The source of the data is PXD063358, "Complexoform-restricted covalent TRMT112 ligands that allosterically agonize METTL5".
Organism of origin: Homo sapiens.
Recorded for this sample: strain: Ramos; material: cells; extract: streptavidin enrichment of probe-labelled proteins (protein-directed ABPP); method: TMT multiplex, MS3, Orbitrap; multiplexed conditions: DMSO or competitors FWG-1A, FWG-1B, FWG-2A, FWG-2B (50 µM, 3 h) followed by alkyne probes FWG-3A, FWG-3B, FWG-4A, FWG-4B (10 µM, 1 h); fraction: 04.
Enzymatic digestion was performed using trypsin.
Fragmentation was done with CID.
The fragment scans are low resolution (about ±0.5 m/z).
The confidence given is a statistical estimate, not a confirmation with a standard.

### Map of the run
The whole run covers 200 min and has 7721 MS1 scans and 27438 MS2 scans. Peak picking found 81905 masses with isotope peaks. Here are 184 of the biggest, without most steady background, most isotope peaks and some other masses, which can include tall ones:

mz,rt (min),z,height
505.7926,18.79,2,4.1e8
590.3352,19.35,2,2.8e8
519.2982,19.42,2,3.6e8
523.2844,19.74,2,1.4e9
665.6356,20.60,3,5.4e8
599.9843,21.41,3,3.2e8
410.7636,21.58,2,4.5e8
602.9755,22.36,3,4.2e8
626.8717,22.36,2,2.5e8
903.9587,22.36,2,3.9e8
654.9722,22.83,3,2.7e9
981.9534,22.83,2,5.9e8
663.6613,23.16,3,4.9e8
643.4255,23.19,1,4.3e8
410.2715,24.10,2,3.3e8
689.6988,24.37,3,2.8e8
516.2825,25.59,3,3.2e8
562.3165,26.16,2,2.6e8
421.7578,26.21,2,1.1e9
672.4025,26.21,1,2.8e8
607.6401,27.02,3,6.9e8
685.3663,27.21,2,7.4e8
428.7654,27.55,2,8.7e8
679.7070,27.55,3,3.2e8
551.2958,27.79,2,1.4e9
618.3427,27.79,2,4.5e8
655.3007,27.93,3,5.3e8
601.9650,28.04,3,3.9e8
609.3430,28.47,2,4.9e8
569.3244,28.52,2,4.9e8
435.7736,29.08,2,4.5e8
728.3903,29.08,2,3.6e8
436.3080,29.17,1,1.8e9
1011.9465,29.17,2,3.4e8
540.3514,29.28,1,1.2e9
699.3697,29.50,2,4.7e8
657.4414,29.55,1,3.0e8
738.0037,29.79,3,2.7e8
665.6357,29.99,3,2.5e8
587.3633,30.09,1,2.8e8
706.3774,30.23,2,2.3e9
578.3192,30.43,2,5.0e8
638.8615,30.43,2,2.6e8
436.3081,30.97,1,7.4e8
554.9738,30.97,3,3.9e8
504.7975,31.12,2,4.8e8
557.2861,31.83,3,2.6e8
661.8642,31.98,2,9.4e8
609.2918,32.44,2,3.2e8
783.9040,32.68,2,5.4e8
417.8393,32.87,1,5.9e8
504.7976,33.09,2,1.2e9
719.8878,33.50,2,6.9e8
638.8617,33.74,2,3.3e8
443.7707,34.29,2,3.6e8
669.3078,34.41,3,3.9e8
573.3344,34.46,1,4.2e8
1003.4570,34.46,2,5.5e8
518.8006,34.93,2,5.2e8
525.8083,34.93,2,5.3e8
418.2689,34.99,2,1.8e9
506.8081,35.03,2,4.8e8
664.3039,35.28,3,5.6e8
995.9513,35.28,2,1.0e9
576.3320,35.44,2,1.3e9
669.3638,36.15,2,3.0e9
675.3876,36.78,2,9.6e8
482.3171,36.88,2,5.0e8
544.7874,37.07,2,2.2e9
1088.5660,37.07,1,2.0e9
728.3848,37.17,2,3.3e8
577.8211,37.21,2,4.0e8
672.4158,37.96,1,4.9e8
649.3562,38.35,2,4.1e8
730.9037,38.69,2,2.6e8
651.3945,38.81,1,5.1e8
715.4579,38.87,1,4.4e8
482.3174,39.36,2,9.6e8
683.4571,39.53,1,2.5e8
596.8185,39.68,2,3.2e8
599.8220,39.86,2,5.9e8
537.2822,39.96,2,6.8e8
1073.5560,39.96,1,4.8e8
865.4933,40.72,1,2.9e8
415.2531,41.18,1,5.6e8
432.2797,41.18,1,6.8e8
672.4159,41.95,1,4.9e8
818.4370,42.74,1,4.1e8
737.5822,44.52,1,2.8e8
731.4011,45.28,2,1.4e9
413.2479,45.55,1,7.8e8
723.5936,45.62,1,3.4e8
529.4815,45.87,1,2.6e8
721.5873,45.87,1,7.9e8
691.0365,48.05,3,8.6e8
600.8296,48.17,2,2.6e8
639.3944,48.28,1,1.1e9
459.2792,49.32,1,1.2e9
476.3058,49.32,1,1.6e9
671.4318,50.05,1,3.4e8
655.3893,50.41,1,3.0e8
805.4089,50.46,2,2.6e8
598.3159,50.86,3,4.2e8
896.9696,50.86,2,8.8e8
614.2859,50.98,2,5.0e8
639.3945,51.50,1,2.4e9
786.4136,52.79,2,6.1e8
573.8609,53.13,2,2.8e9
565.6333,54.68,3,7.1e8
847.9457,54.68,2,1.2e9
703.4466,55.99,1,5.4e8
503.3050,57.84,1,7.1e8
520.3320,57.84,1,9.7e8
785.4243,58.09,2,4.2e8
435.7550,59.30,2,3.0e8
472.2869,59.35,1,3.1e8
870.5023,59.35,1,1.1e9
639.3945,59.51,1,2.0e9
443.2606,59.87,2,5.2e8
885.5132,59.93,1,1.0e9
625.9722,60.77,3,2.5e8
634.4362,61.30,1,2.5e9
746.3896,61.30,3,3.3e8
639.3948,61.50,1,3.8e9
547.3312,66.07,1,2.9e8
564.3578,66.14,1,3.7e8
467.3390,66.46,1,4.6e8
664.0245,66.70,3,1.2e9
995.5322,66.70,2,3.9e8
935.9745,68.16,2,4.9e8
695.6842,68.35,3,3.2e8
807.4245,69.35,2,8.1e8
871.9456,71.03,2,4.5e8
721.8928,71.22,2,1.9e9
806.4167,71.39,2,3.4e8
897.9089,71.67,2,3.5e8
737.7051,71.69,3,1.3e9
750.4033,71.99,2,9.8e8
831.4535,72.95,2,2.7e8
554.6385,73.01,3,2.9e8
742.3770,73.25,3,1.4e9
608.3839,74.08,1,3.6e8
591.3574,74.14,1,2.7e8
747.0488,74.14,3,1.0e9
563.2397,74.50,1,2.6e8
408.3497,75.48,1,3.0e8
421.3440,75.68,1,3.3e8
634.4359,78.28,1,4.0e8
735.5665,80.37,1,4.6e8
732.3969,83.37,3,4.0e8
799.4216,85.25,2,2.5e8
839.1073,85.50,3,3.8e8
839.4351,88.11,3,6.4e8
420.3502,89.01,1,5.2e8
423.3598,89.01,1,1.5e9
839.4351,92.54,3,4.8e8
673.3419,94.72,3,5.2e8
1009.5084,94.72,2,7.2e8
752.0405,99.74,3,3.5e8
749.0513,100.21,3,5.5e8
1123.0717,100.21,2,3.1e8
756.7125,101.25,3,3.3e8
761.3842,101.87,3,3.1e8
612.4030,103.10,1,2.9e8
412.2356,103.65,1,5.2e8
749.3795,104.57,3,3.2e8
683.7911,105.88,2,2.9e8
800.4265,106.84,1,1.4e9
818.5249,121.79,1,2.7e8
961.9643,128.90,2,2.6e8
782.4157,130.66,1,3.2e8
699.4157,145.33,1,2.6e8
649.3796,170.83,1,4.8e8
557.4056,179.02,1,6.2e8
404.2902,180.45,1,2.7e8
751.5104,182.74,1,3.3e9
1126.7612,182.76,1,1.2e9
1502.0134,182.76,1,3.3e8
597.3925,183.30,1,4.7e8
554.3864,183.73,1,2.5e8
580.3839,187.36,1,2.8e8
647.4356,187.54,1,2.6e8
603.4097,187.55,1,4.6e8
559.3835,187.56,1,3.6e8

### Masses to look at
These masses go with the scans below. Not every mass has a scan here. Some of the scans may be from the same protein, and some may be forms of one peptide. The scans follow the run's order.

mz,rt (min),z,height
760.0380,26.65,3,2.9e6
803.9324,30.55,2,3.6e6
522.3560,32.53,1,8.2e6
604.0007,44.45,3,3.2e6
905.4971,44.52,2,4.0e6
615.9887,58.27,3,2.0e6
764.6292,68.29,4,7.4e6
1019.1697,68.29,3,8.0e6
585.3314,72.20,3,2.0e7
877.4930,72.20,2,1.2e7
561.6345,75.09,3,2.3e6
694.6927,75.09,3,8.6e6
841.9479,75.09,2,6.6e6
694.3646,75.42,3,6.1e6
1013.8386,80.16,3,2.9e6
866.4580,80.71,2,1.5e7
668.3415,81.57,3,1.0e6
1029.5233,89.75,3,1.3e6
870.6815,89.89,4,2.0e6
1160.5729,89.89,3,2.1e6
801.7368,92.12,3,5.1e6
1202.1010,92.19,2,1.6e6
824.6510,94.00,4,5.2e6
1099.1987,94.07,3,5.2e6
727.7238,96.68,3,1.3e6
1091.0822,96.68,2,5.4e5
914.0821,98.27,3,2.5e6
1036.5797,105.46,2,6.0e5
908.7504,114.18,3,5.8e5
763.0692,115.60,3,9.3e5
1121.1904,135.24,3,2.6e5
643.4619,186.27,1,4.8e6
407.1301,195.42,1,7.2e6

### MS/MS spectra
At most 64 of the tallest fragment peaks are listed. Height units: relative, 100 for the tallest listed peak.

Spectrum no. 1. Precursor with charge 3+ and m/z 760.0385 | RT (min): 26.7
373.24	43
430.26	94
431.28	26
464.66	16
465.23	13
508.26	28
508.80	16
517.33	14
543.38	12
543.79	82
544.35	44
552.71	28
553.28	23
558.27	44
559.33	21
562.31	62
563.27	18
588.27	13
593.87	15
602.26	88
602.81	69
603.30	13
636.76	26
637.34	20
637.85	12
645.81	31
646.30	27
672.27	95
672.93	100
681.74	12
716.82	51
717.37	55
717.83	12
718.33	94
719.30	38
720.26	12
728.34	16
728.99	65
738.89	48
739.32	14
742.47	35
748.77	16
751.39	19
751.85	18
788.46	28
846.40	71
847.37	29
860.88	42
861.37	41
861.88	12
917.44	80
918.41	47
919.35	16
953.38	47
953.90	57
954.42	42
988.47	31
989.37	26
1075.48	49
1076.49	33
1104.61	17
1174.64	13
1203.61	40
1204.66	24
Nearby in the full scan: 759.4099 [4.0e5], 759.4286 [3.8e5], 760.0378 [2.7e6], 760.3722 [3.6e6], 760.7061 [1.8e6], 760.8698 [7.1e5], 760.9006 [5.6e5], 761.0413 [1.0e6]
Interpreted peaks:
y(6)	718.33
y(4)	430.26
b(10)^2	602.26
y(8)	917.44
y(7)	846.40
b(3)	562.31
b(17)^2	953.90
b(13)^2	716.82
y(10)	1075.48
y(8)+i	918.41
y(5)	558.27
b(3)-H2O	544.35
y(3)	373.24
b(15)^2	860.88
b(10)	1203.61
y(6)+i	719.30
y(10)+i	1076.49
b(11)^2	645.81
y(9)	988.47
y(7)+i	847.37
b(5)	788.46
y(4)+i	431.28
b(10)+i	1204.66
y(5)+i	559.33
b(3)+i	563.27
b(9)	1104.61
y(11)^2	588.27
y(11)	1174.64
Candidate: [TMTpro]-GAEPETGSAVSAAQC[Carbamidomethyl]QGPTR [99%]
From: Isoform 2 of Translation initiation factor eIF2B subunit delta (EIF2B4, Q9UI10-2)

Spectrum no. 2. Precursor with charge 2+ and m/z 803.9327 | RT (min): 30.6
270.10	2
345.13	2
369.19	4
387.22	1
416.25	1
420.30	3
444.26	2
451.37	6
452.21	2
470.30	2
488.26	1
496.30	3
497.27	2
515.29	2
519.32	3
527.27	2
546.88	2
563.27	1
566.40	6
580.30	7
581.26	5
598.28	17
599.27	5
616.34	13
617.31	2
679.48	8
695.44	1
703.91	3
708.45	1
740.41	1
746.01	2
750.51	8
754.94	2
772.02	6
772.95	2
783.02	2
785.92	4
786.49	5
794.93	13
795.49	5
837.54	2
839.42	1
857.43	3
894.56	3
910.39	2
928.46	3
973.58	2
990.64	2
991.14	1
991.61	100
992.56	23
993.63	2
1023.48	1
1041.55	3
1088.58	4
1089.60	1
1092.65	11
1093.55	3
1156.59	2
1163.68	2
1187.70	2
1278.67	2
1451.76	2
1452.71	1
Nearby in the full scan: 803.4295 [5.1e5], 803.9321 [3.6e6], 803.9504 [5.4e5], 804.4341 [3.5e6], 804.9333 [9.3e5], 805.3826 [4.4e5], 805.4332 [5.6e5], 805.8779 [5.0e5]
Interpreted peaks:
y(7)	991.61
y(7)+i	992.56
b(6)-H2O	598.28
precursor-H2O^2	794.93
b(6)	616.34
y(8)	1092.65
y(3)	679.48
y(4)	750.51
y(2)	566.40
y(1)	451.37
y(7)^2	496.30
b(10)	928.46
y(6)	894.56
b(11)	1041.55
y(11)^2	703.91
y(8)+i	1093.55
b(9)	857.43
y(9)	1163.68
y(8)^2	546.88
y(5)	837.54
b(12)	1156.59
y(7)-H2O	973.58
y(1)+i	452.21
b(6)+i	617.31
Candidate: VTQDATPGSALDK[TMTpro] [99%]
From: Hydroxymethylglutaryl-CoA synthase, cytoplasmic (HMGCS1, Q01581)

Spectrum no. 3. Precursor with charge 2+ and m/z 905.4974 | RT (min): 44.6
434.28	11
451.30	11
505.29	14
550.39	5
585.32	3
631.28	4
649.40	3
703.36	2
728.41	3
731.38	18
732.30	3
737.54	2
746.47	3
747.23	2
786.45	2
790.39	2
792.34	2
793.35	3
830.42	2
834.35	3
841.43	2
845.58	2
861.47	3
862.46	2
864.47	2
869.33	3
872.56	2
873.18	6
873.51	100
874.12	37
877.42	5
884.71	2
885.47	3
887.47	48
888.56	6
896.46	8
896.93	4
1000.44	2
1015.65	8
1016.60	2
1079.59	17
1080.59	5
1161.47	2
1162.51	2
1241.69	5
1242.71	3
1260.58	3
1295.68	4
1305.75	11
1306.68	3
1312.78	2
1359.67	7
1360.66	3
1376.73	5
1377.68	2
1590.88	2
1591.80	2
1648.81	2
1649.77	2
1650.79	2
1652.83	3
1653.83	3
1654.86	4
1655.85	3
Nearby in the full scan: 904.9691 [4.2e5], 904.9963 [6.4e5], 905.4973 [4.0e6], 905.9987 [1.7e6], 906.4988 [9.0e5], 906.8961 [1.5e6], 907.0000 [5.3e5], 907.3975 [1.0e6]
Interpreted peaks:
b(4)	731.38
y(7)	1079.59
b(2)	505.29
b(1)	434.28
y(9)	1305.75
y(1)	451.30
precursor-H2O^2	896.46
y(10)	1376.73
y(2)	550.39
y(7)+i	1080.59
b(9)	1260.58
y(9)+i	1306.68
b(3)-NH3	585.32
y(3)	649.40
b(6)	885.47
b(4)+i	732.30
y(10)+i	1377.68
a(4)	703.36
b(8)	1161.47
b(8)+i	1162.51
Candidate: [TMTpro]-EAPEPGM[Oxidation]EVVK[TMTpro] [99%]
From: Phosphoribosylformylglycinamidine synthase (PFAS, O15067)

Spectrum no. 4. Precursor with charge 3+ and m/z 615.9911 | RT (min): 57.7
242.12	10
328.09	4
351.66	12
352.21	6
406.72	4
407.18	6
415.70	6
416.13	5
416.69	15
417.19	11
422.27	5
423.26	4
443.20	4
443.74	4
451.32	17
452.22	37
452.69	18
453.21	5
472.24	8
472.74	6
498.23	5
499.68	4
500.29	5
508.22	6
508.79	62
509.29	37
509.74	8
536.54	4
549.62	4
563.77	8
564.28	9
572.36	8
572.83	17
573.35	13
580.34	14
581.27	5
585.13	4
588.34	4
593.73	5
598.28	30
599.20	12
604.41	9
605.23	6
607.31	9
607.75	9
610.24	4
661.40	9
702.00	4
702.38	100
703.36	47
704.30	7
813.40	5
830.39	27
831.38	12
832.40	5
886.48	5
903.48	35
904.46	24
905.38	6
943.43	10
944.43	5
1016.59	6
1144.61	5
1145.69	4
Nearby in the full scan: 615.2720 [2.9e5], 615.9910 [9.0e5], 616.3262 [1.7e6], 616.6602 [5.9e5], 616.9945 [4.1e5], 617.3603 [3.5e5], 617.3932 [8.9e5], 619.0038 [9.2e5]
Interpreted peaks:
y(6)	702.38
b(7)^2	508.79
y(6)+i	703.36
b(6)^2	452.22
b(6)	903.48
y(7)	830.39
b(6)+i	904.46
b(8)^2	572.83
b(5)^2	416.69
y(6)^2	351.66
y(7)+i	831.38
y(8)	943.43
b(3)	661.40
y(8)^2	472.24
b(8)-H2O^2	563.77
b(7)	1016.59
y(7)^2	415.70
b(6)-NH3	886.48
b(8)	1144.61
y(7)-NH3	813.40
y(8)+i	944.43
y(5)-NH3	588.34
y(7)-H2O^2	406.72
b(8)+i	1145.69
Candidate: [TMTpro]-NLENGALQPSDLDR [99%]
From: Serine/threonine-protein kinase 24 (STK24, Q9Y6E0)

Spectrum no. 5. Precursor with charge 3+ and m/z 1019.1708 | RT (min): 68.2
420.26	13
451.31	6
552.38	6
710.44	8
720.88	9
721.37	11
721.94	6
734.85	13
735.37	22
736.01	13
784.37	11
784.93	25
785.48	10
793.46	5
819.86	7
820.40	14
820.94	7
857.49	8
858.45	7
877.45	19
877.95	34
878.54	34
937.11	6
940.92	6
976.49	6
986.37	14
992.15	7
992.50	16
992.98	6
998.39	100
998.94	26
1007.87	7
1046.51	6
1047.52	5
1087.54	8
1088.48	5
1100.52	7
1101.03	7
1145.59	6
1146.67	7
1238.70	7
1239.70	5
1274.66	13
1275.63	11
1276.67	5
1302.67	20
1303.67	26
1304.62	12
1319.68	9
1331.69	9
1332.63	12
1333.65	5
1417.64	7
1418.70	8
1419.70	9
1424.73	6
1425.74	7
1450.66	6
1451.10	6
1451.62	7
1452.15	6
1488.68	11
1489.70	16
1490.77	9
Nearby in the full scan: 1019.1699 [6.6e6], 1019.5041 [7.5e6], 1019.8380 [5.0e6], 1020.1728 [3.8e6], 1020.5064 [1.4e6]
Interpreted peaks:
y(10)	1302.67
b(14)^2	877.45
b(13)^2	820.40
b(11)^2	734.85
b(1)	420.26
b(9)	1274.66
y(12)	1488.68
b(9)+i	1275.63
b(12)^2	784.37
b(10)	1331.69
y(5)	857.49
y(4)	710.44
y(7)	1087.54
y(11)	1417.64
b(8)	1145.59
y(1)	451.31
b(7)	1046.51
b(11)-H2O	1450.66
y(2)	552.38
y(7)+i	1088.48
Candidate: [TMTpro]-DAPSLEEVEGHVADGSATEM[Oxidation]GTTK[TMTpro] [99%]
From: Condensin complex subunit 2 (NCAPH, Q15003)

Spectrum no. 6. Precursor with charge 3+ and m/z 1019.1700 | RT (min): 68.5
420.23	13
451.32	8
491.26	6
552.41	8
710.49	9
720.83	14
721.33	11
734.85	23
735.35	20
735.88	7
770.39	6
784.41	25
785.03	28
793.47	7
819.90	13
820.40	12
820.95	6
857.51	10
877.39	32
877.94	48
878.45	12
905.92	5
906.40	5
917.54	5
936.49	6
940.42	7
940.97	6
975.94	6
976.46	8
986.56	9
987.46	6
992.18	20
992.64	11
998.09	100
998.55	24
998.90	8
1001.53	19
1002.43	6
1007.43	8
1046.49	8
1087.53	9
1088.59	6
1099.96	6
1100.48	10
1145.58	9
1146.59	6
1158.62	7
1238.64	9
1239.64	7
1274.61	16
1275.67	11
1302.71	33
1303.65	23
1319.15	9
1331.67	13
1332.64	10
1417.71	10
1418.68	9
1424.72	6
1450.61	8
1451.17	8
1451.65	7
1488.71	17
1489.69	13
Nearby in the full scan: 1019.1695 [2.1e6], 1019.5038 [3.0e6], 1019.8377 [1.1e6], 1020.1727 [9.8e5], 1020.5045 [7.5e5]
The same precursor as scan 5 and at about the same time. Shared peaks include that scan's y(1), y(2), y(4), y(5), y(7), y(10), y(11) and y(12).
Interpreted peaks:
y(10)	1302.71
b(14)^2	877.39
b(12)^2	784.41
b(11)^2	734.85
y(10)+i	1303.65
y(12)	1488.71
b(9)	1274.61
b(10)	1331.67
b(13)^2	819.90
y(12)+i	1489.69
b(1)	420.23
b(9)+i	1275.67
y(11)	1417.71
b(10)+i	1332.64
b(19)^2	1100.48
y(5)	857.51
y(11)+i	1418.68
b(8)	1145.58
y(6)	986.56
y(7)	1087.53
y(4)	710.49
y(2)	552.41
y(1)	451.32
b(7)	1046.49
y(8)	1158.62
b(16)-H2O^2	940.42
b(17)-H2O^2	975.94
b(8)+i	1146.59
y(7)+i	1088.59
b(2)	491.26
y(6)+i	987.46
b(5)-H2O	770.39
b(6)	917.54
b(15)^2	905.92
Candidate: [TMTpro]-DAPSLEEVEGHVADGSATEM[Oxidation]GTTK[TMTpro] [99%]
From: Condensin complex subunit 2 (NCAPH, Q15003)

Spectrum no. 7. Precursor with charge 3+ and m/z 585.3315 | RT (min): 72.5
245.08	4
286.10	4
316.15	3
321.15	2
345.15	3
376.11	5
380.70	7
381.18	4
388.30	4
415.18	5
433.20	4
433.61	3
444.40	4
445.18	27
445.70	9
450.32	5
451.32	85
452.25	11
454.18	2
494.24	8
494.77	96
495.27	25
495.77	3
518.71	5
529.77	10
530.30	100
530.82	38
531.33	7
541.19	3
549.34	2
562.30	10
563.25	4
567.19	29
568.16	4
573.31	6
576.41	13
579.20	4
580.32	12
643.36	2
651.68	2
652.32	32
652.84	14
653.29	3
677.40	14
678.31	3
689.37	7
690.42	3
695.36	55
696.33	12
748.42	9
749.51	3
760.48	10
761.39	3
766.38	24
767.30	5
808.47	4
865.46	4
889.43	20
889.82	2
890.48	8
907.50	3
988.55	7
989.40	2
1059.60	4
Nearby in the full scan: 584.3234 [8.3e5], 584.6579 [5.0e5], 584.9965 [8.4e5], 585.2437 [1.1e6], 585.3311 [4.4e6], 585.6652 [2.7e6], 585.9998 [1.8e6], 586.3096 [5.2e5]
Interpreted peaks:
b(8)^2	530.30
b(7)^2	494.77
y(1)	451.32
y(3)	695.36
b(10)^2	652.32
b(6)^2	445.18
y(4)	766.38
b(6)	889.43
y(3)-H2O	677.40
b(3)	576.41
y(3)+i	696.33
y(2)	580.32
y(1)+i	452.25
y(2)-H2O	562.30
b(5)	760.48
y(4)-H2O	748.42
b(4)	689.37
b(7)	988.55
b(5)^2	380.70
y(4)+i	767.30
y(2)-H2O+i	563.25
b(8)	1059.60
y(5)	865.46
b(4)+i	690.42
b(5)+i	761.39
y(4)-H2O+i	749.51
b(7)+i	989.40
Candidate: [TMTpro]-EAALAEVADEK[TMTpro] [99%]
From: Condensin complex subunit 2 (NCAPH, Q15003)

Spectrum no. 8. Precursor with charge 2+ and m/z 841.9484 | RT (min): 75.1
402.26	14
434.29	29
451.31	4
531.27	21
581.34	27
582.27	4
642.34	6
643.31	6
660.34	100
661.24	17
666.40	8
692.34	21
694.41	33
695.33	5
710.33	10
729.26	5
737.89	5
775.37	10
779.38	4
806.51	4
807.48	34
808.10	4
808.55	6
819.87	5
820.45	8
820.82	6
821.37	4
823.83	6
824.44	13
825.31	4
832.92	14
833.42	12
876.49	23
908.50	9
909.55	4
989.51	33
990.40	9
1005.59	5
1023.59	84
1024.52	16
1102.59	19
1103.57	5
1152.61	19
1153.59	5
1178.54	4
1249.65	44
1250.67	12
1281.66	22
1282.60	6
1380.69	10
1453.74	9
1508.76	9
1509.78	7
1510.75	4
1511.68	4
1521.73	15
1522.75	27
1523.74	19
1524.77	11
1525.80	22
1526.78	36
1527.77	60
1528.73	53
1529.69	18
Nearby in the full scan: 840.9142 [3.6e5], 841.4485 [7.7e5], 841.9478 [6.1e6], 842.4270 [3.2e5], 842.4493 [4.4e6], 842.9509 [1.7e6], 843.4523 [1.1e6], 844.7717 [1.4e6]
Interpreted peaks:
y(5)	660.34
b(6)	1023.59
y(10)	1249.65
b(4)	807.48
y(8)	989.51
b(3)	694.41
b(1)	434.29
b(2)	581.34
y(7)	876.49
b(8)	1281.66
y(4)	531.27
y(9)	1102.59
b(7)	1152.61
y(5)+i	661.24
b(6)+i	1024.52
y(3)	402.26
precursor-H2O^2	832.92
y(10)+i	1250.67
b(9)	1380.69
y(6)	775.37
b(10)	1508.76
b(5)	908.50
y(8)+i	990.40
a(3)	666.40
b(10)+i	1509.78
b(8)+i	1282.60
y(5)-H2O	642.34
b(3)+i	695.33
b(7)+i	1153.59
b(6)-H2O	1005.59
y(9)+i	1103.57
b(2)+i	582.27
b(5)+i	909.55
a(4)	779.38
Candidate: [TMTpro]-EFILTDEEVQR [99%]
From: Vitamin D3 receptor (VDR, P11473)

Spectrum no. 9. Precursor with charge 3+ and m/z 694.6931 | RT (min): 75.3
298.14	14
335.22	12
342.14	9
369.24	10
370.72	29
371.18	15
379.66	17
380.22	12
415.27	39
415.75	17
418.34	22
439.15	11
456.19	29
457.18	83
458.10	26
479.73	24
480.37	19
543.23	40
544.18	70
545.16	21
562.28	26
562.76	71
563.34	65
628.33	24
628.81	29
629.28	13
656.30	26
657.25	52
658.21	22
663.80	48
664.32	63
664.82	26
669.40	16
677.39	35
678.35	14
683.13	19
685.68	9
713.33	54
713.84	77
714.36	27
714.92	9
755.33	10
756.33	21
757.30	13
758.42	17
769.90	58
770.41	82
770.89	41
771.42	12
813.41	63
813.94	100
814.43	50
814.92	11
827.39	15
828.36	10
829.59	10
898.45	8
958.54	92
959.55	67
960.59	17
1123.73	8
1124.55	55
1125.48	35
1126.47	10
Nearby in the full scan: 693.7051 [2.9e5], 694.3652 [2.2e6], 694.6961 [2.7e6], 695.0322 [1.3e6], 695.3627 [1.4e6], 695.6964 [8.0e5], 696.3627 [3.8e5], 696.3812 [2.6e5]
Interpreted peaks:
b(14)^2	813.94
b(7)	958.54
y(4)	457.18
b(13)^2	770.41
b(12)^2	713.84
y(11)^2	562.76
y(5)	544.18
b(7)+i	959.55
b(11)^2	664.32
y(11)	1124.55
y(6)	657.25
y(11)+i	1125.48
b(10)^2	628.81
y(4)+i	458.10
y(6)+i	658.21
b(1)	418.34
y(5)+i	545.16
y(7)	756.33
b(5)	758.42
b(4)-H2O	669.40
y(8)	827.39
y(4)-H2O	439.15
b(6)	829.59
y(8)+i	828.36
y(3)	342.14
y(9)	898.45
Candidate: [TMTpro]-LPATAAEPEAAVISN[Deamidated]GEH [75%]
From: Hydroxymethylglutaryl-CoA synthase, cytoplasmic (HMGCS1, Q01581), if the peptide is right

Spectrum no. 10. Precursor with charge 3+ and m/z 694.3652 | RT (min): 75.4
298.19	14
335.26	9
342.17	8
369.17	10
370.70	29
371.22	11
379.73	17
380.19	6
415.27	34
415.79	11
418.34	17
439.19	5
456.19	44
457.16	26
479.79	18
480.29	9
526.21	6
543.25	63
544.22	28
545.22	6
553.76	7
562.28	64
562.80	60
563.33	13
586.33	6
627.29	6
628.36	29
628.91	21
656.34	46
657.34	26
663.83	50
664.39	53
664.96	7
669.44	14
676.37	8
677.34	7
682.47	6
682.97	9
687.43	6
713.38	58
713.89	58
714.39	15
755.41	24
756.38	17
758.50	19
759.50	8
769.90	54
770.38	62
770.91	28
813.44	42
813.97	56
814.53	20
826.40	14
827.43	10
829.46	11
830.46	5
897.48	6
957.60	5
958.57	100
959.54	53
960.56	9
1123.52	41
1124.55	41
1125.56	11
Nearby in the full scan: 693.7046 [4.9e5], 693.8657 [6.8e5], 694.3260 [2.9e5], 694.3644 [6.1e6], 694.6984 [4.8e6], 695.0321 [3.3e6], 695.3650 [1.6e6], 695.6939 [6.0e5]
Interpreted peaks:
b(7)	958.57
y(11)^2	562.28
y(5)	543.25
b(13)^2	770.38
b(12)^2	713.89
b(7)+i	959.54
b(11)^2	663.83
y(6)	656.34
y(4)	456.19
b(14)^2	813.44
y(11)	1123.52
b(10)^2	628.36
y(5)+i	544.22
y(6)+i	657.34
y(7)	755.41
b(5)	758.50
b(7)^2	479.79
b(5)^2	379.73
b(1)	418.34
y(8)	826.40
b(4)-H2O	669.44
b(6)	829.46
y(3)	342.17
b(5)+i	759.50
y(5)-NH3	526.21
b(3)	586.33
y(9)	897.48
y(12)^2	627.29
b(4)	687.43
b(6)+i	830.46
y(4)-NH3	439.19
Candidate: [TMTpro]-LPATAAEPEAAVISNGEH [99%]
From: Hydroxymethylglutaryl-CoA synthase, cytoplasmic (HMGCS1, Q01581)

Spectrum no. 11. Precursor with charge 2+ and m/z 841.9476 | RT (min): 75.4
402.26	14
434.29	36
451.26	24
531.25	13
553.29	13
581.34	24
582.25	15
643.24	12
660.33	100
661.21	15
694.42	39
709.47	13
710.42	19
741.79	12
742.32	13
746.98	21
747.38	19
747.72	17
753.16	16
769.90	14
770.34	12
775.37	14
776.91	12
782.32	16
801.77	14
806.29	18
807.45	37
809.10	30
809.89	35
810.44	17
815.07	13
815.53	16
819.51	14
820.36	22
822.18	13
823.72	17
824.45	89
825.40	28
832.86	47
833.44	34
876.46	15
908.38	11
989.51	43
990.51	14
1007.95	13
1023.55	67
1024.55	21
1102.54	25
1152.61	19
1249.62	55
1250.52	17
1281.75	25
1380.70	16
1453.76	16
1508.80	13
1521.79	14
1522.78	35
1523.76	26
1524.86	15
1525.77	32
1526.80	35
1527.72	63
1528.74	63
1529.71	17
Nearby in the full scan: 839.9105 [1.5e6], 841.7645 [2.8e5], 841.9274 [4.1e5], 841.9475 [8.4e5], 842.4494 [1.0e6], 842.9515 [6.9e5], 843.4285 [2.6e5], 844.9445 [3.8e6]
The same precursor as scan 8 and at about the same time. Recurring here: scan 8's y(3), y(4), y(5), y(6), y(7), y(8), y(9) and y(10).
Interpreted peaks:
y(5)	660.33
b(6)	1023.55
y(10)	1249.62
precursor-H2O^2	832.86
y(8)	989.51
b(3)	694.42
b(4)	807.45
b(1)	434.29
b(8)	1281.75
y(9)	1102.54
b(2)	581.34
b(6)+i	1024.55
b(7)	1152.61
y(10)+i	1250.52
b(9)	1380.70
y(5)+i	661.21
y(7)	876.46
y(8)+i	990.51
y(3)	402.26
y(6)	775.37
y(4)	531.25
b(10)	1508.80
a(2)	553.29
Candidate: [TMTpro]-EFILTDEEVQR [99%]
From: Vitamin D3 receptor (VDR, P11473)

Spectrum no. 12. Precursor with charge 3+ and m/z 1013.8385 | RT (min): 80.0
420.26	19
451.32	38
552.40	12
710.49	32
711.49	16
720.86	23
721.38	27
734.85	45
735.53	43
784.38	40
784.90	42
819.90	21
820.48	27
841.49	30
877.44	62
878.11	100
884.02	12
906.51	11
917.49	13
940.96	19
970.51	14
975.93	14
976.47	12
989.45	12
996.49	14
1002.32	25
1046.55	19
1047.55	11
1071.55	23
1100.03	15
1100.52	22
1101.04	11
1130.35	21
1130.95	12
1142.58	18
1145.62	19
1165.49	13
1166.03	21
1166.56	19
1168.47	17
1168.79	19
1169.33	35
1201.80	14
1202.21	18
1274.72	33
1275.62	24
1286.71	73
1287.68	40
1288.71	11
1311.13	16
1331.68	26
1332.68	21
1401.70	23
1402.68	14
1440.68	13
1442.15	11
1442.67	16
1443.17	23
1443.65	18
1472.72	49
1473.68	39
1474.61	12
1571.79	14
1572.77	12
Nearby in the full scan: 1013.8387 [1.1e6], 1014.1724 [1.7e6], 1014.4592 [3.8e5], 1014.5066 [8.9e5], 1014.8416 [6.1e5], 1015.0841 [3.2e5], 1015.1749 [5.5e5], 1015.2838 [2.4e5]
Compared with scan 6, this peptide measures about 15.99 Da lighter. The peaks in common include that scan's b(11)^2, b(12)^2, b(13)^2, b(14)^2, b(19)^2, y(1), y(2) and y(4). Shifted by that mass: that scan's y(5) to 841.49, y(6) to 970.51, y(7) to 1071.55, y(8) to 1142.58, y(10) to 1286.71.
Interpreted peaks:
y(10)	1286.71
b(14)^2	877.44
y(12)	1472.72
b(11)^2	734.85
b(12)^2	784.90
y(10)+i	1287.68
y(12)+i	1473.68
y(1)	451.32
b(9)	1274.72
y(4)	710.49
y(5)	841.49
b(10)	1331.68
b(9)+i	1275.62
y(7)	1071.55
y(11)	1401.70
b(19)^2	1100.52
b(10)+i	1332.68
b(20)^2	1166.03
b(13)^2	819.90
b(1)	420.26
b(8)	1145.62
b(7)	1046.55
y(8)	1142.58
y(4)+i	711.49
y(23)^2	1311.13
y(6)	970.51
y(11)+i	1402.68
y(13)	1571.79
b(17)-H2O^2	975.93
b(6)	917.49
y(2)	552.40
y(13)+i	1572.77
b(7)+i	1047.55
Candidate: [TMTpro]-DAPSLEEVEGHVADGSATEMGTTK[TMTpro] [99%]
From: Condensin complex subunit 2 (NCAPH, Q15003)

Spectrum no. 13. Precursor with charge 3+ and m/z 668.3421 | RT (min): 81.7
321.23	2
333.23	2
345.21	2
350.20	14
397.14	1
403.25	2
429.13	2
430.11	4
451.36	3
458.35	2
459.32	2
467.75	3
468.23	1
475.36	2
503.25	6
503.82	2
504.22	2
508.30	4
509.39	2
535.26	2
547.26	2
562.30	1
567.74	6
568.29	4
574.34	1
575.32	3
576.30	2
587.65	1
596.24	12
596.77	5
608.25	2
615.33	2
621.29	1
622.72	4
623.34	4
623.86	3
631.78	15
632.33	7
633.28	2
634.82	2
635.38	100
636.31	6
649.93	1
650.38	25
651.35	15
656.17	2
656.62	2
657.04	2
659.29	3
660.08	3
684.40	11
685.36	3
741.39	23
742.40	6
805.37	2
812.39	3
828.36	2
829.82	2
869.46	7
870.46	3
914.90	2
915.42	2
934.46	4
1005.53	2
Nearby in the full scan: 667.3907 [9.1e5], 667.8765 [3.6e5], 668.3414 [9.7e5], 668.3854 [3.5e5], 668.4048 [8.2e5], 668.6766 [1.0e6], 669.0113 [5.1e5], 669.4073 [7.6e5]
Interpreted peaks:
y(7)	741.39
b(9)^2	631.78
b(8)^2	596.24
y(6)	684.40
y(9)	869.46
y(7)+i	742.40
b(5)	934.46
b(3)-H2O	659.29
y(8)	812.39
y(9)+i	870.46
y(6)+i	685.36
y(3)	345.21
b(4)	805.37
Candidate: [TMTpro]-AWDQEAEGAGPELGLR [90%]
From: Aldehyde dehydrogenase family 16 member A1 (ALDH16A1, Q8IZ83)

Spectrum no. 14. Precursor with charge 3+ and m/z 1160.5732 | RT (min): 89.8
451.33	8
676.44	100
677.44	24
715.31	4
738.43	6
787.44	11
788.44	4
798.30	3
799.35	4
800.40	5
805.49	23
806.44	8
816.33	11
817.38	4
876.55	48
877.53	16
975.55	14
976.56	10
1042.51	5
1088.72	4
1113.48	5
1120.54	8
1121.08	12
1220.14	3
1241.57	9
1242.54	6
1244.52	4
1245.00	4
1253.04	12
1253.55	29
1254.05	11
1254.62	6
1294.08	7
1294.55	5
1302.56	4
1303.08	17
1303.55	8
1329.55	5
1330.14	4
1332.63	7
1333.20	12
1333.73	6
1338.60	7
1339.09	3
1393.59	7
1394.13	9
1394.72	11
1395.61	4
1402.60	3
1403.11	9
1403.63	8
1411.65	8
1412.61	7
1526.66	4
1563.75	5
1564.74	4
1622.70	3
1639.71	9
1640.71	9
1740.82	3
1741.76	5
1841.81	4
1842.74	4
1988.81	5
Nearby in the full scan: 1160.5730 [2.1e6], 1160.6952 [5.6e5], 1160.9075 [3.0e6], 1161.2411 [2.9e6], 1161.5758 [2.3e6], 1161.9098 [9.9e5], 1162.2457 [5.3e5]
Interpreted peaks:
y(3)	676.44
y(5)	876.55
b(24)^2	1253.55
y(3)+i	677.44
y(4)	805.49
b(25)^2	1303.08
y(5)+i	877.53
y(6)	975.55
b(8)	816.33
y(4)-H2O	787.44
b(14)-NH3	1394.72
y(6)+i	976.56
b(16)	1639.71
b(12)	1241.57
b(27)^2	1403.11
b(27)-H2O^2 or b(27)-NH3^2	1394.13
b(16)+i	1640.71
y(4)+i	806.44
b(14)	1411.65
y(1)	451.33
y(22)^2	1332.63
b(14)+i	1412.61
y(11)^2	738.43
b(12)+i	1242.54
b(10)	1042.51
b(11)	1113.48
b(18)+i	1842.74
b(8)+i	817.38
y(7)	1088.72
b(7)	715.31
b(8)-NH3	799.35
b(15)	1526.66
b(18)	1841.81
b(14)-NH3+i	1395.61
b(16)-NH3	1622.70
b(8)-H2O	798.30
b(17)	1740.82
Candidate: TAQQNGDTPEAQGLDITTYGESNLVAEPQK[TMTpro] [99%]
From: Condensin complex subunit 2 (NCAPH, Q15003)

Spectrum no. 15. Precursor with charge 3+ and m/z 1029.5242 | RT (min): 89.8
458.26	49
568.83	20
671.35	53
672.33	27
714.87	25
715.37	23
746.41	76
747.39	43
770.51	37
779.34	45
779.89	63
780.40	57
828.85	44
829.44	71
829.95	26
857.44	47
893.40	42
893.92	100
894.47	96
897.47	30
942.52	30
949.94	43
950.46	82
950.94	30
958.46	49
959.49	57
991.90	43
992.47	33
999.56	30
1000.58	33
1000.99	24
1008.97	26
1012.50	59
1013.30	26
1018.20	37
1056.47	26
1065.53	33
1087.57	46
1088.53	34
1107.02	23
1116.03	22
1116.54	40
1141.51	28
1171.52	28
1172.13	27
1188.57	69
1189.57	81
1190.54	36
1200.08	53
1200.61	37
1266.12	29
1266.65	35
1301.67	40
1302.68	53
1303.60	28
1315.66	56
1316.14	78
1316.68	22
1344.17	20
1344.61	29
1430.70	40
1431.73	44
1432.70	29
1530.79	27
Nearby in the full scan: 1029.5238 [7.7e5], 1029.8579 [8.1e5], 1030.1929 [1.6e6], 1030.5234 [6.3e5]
Interpreted peaks:
b(14)^2	893.92
y(16)^2	894.47
b(15)^2	950.46
b(5)	746.41
y(11)	1188.57
b(22)^2	1315.66
y(6)	671.35
y(4)	458.26
y(9)	958.46
y(8)	857.44
y(10)	1087.57
y(13)+i	1431.73
b(13)^2	828.85
b(5)+i	747.39
y(12)	1301.67
y(13)	1430.70
y(7)	770.51
y(10)+i	1088.53
b(17)^2	1065.53
b(16)^2	1000.58
b(7)	942.52
b(8)	999.56
b(21)^2	1266.12
y(11)-NH3 or y(21)^2	1171.52
y(6)+i	672.33
b(11)^2	714.87
b(18)-H2O^2 or b(18)-NH3^2	1107.02
b(18)^2	1116.03
b(23)^2	1344.17
b(9)^2	568.83
Candidate: [TMTpro]-AAGLEPVGHYEEVELTETSVNVGPER [99%]
From: Ribosomal protein S6 kinase beta-2 (RPS6KB2, Q9UBS0)

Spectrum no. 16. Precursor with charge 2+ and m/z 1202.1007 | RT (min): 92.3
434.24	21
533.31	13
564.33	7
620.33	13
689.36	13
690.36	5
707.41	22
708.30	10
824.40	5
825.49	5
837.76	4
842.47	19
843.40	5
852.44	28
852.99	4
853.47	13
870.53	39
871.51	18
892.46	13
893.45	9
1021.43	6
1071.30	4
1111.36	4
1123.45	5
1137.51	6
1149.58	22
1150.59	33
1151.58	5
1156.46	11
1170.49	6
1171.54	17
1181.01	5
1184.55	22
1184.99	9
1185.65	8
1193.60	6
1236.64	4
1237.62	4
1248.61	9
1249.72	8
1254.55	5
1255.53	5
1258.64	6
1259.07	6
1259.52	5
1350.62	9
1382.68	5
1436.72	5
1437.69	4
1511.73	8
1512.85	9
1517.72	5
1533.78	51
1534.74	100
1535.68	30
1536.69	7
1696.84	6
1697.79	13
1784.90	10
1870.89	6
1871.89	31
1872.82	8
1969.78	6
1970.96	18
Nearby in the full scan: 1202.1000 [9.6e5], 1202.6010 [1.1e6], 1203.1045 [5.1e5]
Interpreted peaks:
y(14)	1533.78
b(5)	870.53
b(5)-H2O	852.44
b(4)	707.41
y(10)	1149.58
b(1)	434.24
a(5)	842.47
b(5)+i	871.51
b(4)-H2O	689.36
y(7)	892.46
b(3)	620.33
b(2)	533.31
b(4)+i	708.30
b(12)+i	1512.85
y(11)	1248.61
y(7)+i	893.45
b(12)	1511.73
y(11)+i	1249.72
y(4)	564.33
y(8)	1021.43
b(8)-H2O	1137.51
y(15)	1696.84
y(17)	1870.89
y(13)	1436.72
b(9)	1254.55
b(11)	1382.68
y(13)+i	1437.69
b(9)-H2O	1236.64
Candidate: [TMTpro]-EVSSYPSTVGAEAQEEFLR [99%]
From: DNA fragmentation factor subunit beta (DFFB, O76075)

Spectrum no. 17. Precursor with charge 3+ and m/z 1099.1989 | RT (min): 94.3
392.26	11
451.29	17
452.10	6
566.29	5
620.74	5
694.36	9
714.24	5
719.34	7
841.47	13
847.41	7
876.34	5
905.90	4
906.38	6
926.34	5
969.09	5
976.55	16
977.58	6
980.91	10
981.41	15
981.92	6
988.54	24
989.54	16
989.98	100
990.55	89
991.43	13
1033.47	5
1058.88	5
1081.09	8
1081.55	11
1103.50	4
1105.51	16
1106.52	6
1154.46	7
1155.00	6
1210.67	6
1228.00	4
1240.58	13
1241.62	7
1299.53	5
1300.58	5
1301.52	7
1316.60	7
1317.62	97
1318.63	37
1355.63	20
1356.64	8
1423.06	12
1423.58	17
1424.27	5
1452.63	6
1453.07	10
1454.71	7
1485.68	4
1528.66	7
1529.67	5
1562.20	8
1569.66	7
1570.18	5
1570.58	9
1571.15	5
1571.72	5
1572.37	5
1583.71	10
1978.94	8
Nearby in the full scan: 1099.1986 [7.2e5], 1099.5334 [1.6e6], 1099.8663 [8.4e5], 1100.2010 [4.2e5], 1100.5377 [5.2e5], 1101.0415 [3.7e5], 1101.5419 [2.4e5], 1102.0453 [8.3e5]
Interpreted peaks:
y(14)^2	989.98
b(9)	1317.62
b(9)+i	1318.63
y(5)	988.54
y(8)	1355.63
y(1)	451.29
b(22)^2	1423.58
b(6)	976.55
b(7)	1105.51
y(5)+i	989.54
y(4)	841.47
y(7)	1240.58
b(1)	392.26
y(22)^2	1453.07
y(10)	1583.71
y(14)-H2O^2	980.91
y(3)	694.36
y(8)+i	1356.64
y(14)	1978.94
b(4)	719.34
b(5)	847.41
b(20)^2	1301.52
b(18)^2	1154.46
y(9)	1454.71
y(7)+i	1241.62
b(7)+i	1106.52
y(12)^2	906.38
b(6)+i	977.58
y(1)+i	452.10
b(9)-NH3	1300.58
y(2)	566.29
b(9)-H2O	1299.53
y(7)^2	620.74
y(6)	1103.50
b(11)	1485.68
b(19)^2	1228.00
Candidate: [TMTpro]-SPTEQEEPDPANLEVDHDFFQDK[TMTpro] [99%]
From: FAD-dependent oxidoreductase domain-containing protein 1 (FOXRED1, Q96CU9)

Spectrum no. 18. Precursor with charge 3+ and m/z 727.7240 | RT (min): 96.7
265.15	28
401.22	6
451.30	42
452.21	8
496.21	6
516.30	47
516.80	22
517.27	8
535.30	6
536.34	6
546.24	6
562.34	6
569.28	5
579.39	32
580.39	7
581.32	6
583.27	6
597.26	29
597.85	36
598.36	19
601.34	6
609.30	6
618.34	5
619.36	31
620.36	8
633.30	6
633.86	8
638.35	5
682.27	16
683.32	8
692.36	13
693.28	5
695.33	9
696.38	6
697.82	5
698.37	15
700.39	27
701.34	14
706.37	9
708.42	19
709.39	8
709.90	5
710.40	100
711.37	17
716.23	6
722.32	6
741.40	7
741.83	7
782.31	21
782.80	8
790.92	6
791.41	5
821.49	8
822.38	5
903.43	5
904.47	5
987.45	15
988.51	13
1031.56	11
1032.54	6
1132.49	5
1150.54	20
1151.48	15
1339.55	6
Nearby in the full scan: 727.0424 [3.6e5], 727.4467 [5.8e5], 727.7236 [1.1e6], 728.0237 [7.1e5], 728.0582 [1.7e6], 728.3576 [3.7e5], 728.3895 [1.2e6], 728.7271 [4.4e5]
Interpreted peaks:
y(6)^2	516.30
y(1)	451.30
y(7)^2	597.85
y(2)	579.39
b(6)	700.39
b(10)	1150.54
y(3)	708.42
b(6)-H2O	682.27
b(9)	987.45
y(9)^2	698.37
b(10)+i	1151.48
b(6)+i	701.34
y(6)	1031.56
y(8)^2	633.86
y(3)+i	709.39
y(4)	821.49
y(1)+i	452.21
y(10)^2	741.40
y(2)+i	580.39
b(5)	601.34
y(6)+i	1032.54
b(5)-H2O	583.27
y(2)-NH3	562.34
y(11)^2	790.92
y(4)+i	822.38
b(10)-H2O	1132.49
Candidate: ETQELVSEAYPILEQK[TMTpro] [99%]
From: Vezatin (VEZT, Q9HBM0)

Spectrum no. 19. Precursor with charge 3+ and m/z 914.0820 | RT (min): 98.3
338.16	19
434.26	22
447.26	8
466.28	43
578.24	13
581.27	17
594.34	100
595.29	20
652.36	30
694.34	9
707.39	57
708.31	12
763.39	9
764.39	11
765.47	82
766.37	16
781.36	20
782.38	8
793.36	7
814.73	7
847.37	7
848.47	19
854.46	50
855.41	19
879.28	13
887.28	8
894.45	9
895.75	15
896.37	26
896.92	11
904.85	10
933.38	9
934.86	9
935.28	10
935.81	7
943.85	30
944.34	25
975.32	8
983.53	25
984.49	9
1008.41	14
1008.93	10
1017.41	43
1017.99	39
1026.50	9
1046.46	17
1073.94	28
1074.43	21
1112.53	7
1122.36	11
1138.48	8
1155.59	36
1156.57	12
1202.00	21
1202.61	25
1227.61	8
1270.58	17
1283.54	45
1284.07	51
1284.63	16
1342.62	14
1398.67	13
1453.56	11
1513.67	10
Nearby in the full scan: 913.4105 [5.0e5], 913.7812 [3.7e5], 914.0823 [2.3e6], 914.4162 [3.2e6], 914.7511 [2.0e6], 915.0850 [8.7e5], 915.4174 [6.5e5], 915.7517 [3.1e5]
Interpreted peaks:
y(4)	594.34
b(4)	765.47
y(5)	707.39
y(6)	854.46
b(18)^2	1283.54
y(3)	466.28
b(14)^2	1017.41
b(7)	1155.59
b(3)	652.36
b(13)^2	943.85
b(15)^2	1073.94
y(7)	983.53
b(1)	434.26
b(17)^2	1202.00
y(4)+i	595.29
y(6)+i	855.41
y(2)	338.16
b(2)	581.27
b(8)	1270.58
b(4)+i	766.37
y(10)	1342.62
b(9)	1398.67
b(12)^2	879.28
b(7)+i	1156.57
y(5)+i	708.31
b(10)	1513.67
b(6)	1026.50
b(5)-H2O	894.45
y(7)+i	984.49
y(9)	1227.61
y(8)	1112.53
b(11)^2	814.73
y(12)^2	793.36
Candidate: [TMTpro]-EFAIM[Oxidation]NEDQDDEEFLQQYR [99%]
From: Phosducin-like protein (PDCL, Q13371)

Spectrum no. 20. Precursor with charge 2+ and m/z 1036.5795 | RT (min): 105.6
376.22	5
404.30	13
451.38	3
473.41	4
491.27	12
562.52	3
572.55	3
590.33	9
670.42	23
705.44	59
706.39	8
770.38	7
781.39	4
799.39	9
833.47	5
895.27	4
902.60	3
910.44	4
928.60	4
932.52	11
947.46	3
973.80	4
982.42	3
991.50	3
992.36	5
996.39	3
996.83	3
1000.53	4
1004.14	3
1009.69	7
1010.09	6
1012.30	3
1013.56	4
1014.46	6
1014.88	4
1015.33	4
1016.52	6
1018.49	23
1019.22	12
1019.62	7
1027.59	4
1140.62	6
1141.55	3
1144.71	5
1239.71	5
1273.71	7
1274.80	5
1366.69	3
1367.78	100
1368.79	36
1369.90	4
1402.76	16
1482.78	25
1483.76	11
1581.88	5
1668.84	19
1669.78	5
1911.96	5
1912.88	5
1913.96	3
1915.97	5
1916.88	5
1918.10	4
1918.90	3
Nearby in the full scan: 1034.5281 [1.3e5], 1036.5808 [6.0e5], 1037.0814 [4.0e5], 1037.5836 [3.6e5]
Interpreted peaks:
y(13)	1367.78
b(4)	705.44
y(13)+i	1368.79
y(14)	1482.78
y(6)	670.42
y(16)	1668.84
b(11)	1402.76
b(1)	404.30
b(2)	491.27
b(7)	932.52
y(14)+i	1483.76
b(3)	590.33
y(7)	799.39
b(4)+i	706.39
b(10)	1273.71
y(10)	1140.62
y(11)	1239.71
b(6)	833.47
b(10)+i	1274.80
b(9)	1144.71
a(1)	376.22
y(16)+i	1669.78
precursor-H2O^2	1027.59
y(8)-H2O	910.44
b(2)-H2O	473.41
b(8)-H2O	1013.56
y(7)-H2O	781.39
y(8)	928.60
y(10)+i	1141.55
Candidate: [TMTpro]-VSVN[Deamidated]GAVVLEEPVGELR [99%]
From: Phosphoribosylformylglycinamidine synthase (PFAS, O15067)

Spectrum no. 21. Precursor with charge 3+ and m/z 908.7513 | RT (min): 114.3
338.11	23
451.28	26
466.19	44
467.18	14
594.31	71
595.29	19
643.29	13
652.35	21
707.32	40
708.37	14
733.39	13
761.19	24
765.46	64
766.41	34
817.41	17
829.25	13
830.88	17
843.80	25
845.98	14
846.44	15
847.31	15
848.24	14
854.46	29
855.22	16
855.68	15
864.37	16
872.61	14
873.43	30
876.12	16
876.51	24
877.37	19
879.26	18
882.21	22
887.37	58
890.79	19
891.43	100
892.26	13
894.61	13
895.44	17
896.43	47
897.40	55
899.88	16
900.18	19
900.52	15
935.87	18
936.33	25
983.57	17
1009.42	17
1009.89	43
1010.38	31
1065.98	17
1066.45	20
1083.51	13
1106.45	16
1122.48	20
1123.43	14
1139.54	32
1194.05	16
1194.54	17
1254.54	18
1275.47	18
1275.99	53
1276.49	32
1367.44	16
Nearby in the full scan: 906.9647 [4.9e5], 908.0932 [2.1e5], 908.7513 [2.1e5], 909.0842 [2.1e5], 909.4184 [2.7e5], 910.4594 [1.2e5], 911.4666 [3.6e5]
Relative to scan 19, the neutral mass is about 15.99 Da lighter. The peaks in common include scan 19's b(3), b(4), y(2), y(3), y(4), y(5), y(6) and y(7). Shifted by that mass, divided by the ion's charge: scan 19's b(6) to 1010.38, b(7) to 1139.54, b(8) to 1254.54, b(13)^2 to 936.33, b(14)^2 to 1009.89.
Interpreted peaks:
y(4)	594.31
b(4)	765.46
b(18)^2	1275.99
b(5)	896.43
y(3)	466.19
b(14)^2	1009.89
y(5)	707.32
b(4)+i	766.41
b(7)	1139.54
b(6)	1010.38
y(6)	854.46
b(13)^2	936.33
y(2)	338.11
b(3)	652.35
b(7)-NH3	1122.48
b(15)^2	1066.45
y(4)+i	595.29
b(8)	1254.54
y(7)	983.57
b(17)^2	1194.05
b(7)-NH3+i	1123.43
y(5)+i	708.37
y(3)+i	467.18
Candidate: [TMTpro]-EFAIMNEDQDDEEFLQQYR [99%]
From: Phosducin-like protein (PDCL, Q13371)

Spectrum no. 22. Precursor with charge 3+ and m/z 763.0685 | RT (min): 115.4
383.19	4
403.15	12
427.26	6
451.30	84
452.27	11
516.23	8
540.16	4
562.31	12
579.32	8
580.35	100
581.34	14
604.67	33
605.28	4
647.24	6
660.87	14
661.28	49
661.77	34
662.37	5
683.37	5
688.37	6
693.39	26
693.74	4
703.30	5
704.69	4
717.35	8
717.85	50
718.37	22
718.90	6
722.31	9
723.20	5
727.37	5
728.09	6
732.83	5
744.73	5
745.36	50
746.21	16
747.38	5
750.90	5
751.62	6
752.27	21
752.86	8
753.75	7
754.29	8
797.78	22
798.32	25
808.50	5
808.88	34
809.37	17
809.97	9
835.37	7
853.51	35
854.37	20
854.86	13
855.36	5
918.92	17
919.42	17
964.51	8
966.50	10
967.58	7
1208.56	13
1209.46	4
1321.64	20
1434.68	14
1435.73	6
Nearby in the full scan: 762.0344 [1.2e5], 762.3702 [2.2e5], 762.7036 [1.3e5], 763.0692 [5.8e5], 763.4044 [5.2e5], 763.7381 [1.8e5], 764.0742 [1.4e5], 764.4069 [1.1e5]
Interpreted peaks:
y(2)	580.35
y(1)	451.30
b(10)^2	717.85
b(9)^2	661.28
y(4)	853.51
b(8)^2 or y(7)^2	604.67
y(3)	693.39
b(11)^2	798.32
b(9)	1321.64
b(13)^2	919.42
b(10)	1434.68
y(2)+i	581.34
b(8)	1208.56
b(12)^2	854.86
y(2)-H2O	562.31
y(1)+i	452.27
y(5)	966.50
b(4)	722.31
b(6)	964.51
y(5)+i	967.58
y(4)^2	427.26
y(9)^2	727.37
b(4)+i	723.20
b(8)+i	1209.46
Candidate: [TMTpro]-SNSELEDEILC[Carbamidomethyl]LEK[TMTpro] [99%]
From: cTAGE family member 15 (CTAGE15, A4D2H0) (or a close relative)

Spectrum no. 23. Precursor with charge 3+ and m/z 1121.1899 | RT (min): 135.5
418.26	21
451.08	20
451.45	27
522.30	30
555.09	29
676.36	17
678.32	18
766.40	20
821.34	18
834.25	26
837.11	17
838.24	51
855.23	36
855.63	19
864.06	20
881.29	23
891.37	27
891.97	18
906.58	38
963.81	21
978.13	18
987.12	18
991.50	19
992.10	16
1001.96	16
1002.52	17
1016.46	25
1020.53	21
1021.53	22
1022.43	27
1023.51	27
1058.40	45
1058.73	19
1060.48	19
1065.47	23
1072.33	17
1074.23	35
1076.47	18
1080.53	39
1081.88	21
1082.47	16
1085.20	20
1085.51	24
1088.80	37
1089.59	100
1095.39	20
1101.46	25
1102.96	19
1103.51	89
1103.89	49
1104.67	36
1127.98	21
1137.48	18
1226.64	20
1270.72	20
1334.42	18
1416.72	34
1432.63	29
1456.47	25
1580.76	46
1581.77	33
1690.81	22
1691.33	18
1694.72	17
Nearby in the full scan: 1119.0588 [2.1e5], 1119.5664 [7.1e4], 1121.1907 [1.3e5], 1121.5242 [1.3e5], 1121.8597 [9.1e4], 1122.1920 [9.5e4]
Interpreted peaks:
y(10) or b(11)	1580.76
y(6)	1058.40
b(5)	906.58
y(2)	522.30
y(1)	451.45
y(12)^2 or b(13)^2	891.37
y(11)^2	834.25
b(22)^2	1456.47
b(6)	1021.53
b(1)	418.26
y(4)	766.40
b(3)	678.32
b(12)	1694.72
Candidate: [TMTpro]-IFLDLDTDDDLNSDDYEYEDEAK[TMTpro] [90%]
From: Ubiquitin carboxyl-terminal hydrolase 13 (USP13, Q92995)

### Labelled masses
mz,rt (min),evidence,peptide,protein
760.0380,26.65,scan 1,[TMTpro]-GAEPETGSAVSAAQC[Carbamidomethyl]QGPTR,EIF2B4
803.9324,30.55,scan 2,VTQDATPGSALDK[TMTpro],HMGCS1
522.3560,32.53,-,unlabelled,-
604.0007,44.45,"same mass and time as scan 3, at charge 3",[TMTpro]-EAPEPGM[Oxidation]EVVK[TMTpro],PFAS
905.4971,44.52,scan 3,[TMTpro]-EAPEPGM[Oxidation]EVVK[TMTpro],PFAS
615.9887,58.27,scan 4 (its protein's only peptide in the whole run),[TMTpro]-NLENGALQPSDLDR,STK24 (rests on one peptide)
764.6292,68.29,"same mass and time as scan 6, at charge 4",[TMTpro]-DAPSLEEVEGHVADGSATEM[Oxidation]GTTK[TMTpro],NCAPH
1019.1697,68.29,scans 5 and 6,[TMTpro]-DAPSLEEVEGHVADGSATEM[Oxidation]GTTK[TMTpro],NCAPH
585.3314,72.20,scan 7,[TMTpro]-EAALAEVADEK[TMTpro],NCAPH
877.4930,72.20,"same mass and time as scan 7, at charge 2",[TMTpro]-EAALAEVADEK[TMTpro],NCAPH
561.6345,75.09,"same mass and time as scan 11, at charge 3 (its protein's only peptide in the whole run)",[TMTpro]-EFILTDEEVQR,VDR (rests on one peptide)
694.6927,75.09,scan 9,[TMTpro]-LPATAAEPEAAVISN[Deamidated]GEH (uncertain),"HMGCS1, if the peptide is right"
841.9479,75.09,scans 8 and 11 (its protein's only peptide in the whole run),[TMTpro]-EFILTDEEVQR,VDR (rests on one peptide)
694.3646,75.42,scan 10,[TMTpro]-LPATAAEPEAAVISNGEH,HMGCS1
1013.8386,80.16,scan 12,[TMTpro]-DAPSLEEVEGHVADGSATEMGTTK[TMTpro],NCAPH
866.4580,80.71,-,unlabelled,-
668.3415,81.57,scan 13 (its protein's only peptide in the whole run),[TMTpro]-AWDQEAEGAGPELGLR,ALDH16A1 (rests on one peptide)
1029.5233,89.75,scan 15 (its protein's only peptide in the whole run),[TMTpro]-AAGLEPVGHYEEVELTETSVNVGPER,RPS6KB2 (rests on one peptide)
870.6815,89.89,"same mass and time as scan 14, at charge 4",TAQQNGDTPEAQGLDITTYGESNLVAEPQK[TMTpro],NCAPH
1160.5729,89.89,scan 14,TAQQNGDTPEAQGLDITTYGESNLVAEPQK[TMTpro],NCAPH
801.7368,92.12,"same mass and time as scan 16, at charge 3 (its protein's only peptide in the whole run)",[TMTpro]-EVSSYPSTVGAEAQEEFLR,DFFB (rests on one peptide)
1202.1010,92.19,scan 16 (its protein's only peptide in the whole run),[TMTpro]-EVSSYPSTVGAEAQEEFLR,DFFB (rests on one peptide)
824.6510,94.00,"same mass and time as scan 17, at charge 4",[TMTpro]-SPTEQEEPDPANLEVDHDFFQDK[TMTpro],FOXRED1
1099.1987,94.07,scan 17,[TMTpro]-SPTEQEEPDPANLEVDHDFFQDK[TMTpro],FOXRED1
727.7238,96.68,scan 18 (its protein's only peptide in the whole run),ETQELVSEAYPILEQK[TMTpro],VEZT (rests on one peptide)
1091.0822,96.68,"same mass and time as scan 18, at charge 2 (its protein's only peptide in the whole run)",ETQELVSEAYPILEQK[TMTpro],VEZT (rests on one peptide)
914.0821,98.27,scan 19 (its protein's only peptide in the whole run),[TMTpro]-EFAIM[Oxidation]NEDQDDEEFLQQYR,PDCL (rests on one peptide)
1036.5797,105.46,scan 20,[TMTpro]-VSVN[Deamidated]GAVVLEEPVGELR,PFAS
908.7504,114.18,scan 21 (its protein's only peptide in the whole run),[TMTpro]-EFAIMNEDQDDEEFLQQYR,PDCL (rests on one peptide)
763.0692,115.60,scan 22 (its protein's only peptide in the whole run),[TMTpro]-SNSELEDEILC[Carbamidomethyl]LEK[TMTpro],CTAGE15 (or a close relative) (rests on one peptide)
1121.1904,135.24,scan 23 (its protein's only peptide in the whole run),[TMTpro]-IFLDLDTDDDLNSDDYEYEDEAK[TMTpro],USP13 (rests on one peptide)
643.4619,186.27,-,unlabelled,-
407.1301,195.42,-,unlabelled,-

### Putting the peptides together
- Scans 2 and 10: 2 peptides of Hydroxymethylglutaryl-CoA synthase, cytoplasmic (HMGCS1, Q01581). These scans cover residues 388-400 and 503-520 of its 520 residues. Scan 9 may belong here too.
- Scans 3 and 20: 2 peptides of Phosphoribosylformylglycinamidine synthase (PFAS, O15067). These scans cover residues 441-451 and 992-1008 of its 1338 residues.
- Scans 5, 6, 7, 12 and 14: 3 peptides of Condensin complex subunit 2 (NCAPH, Q15003). These scans cover residues 186-209, 598-627 and 675-685 of its 741 residues.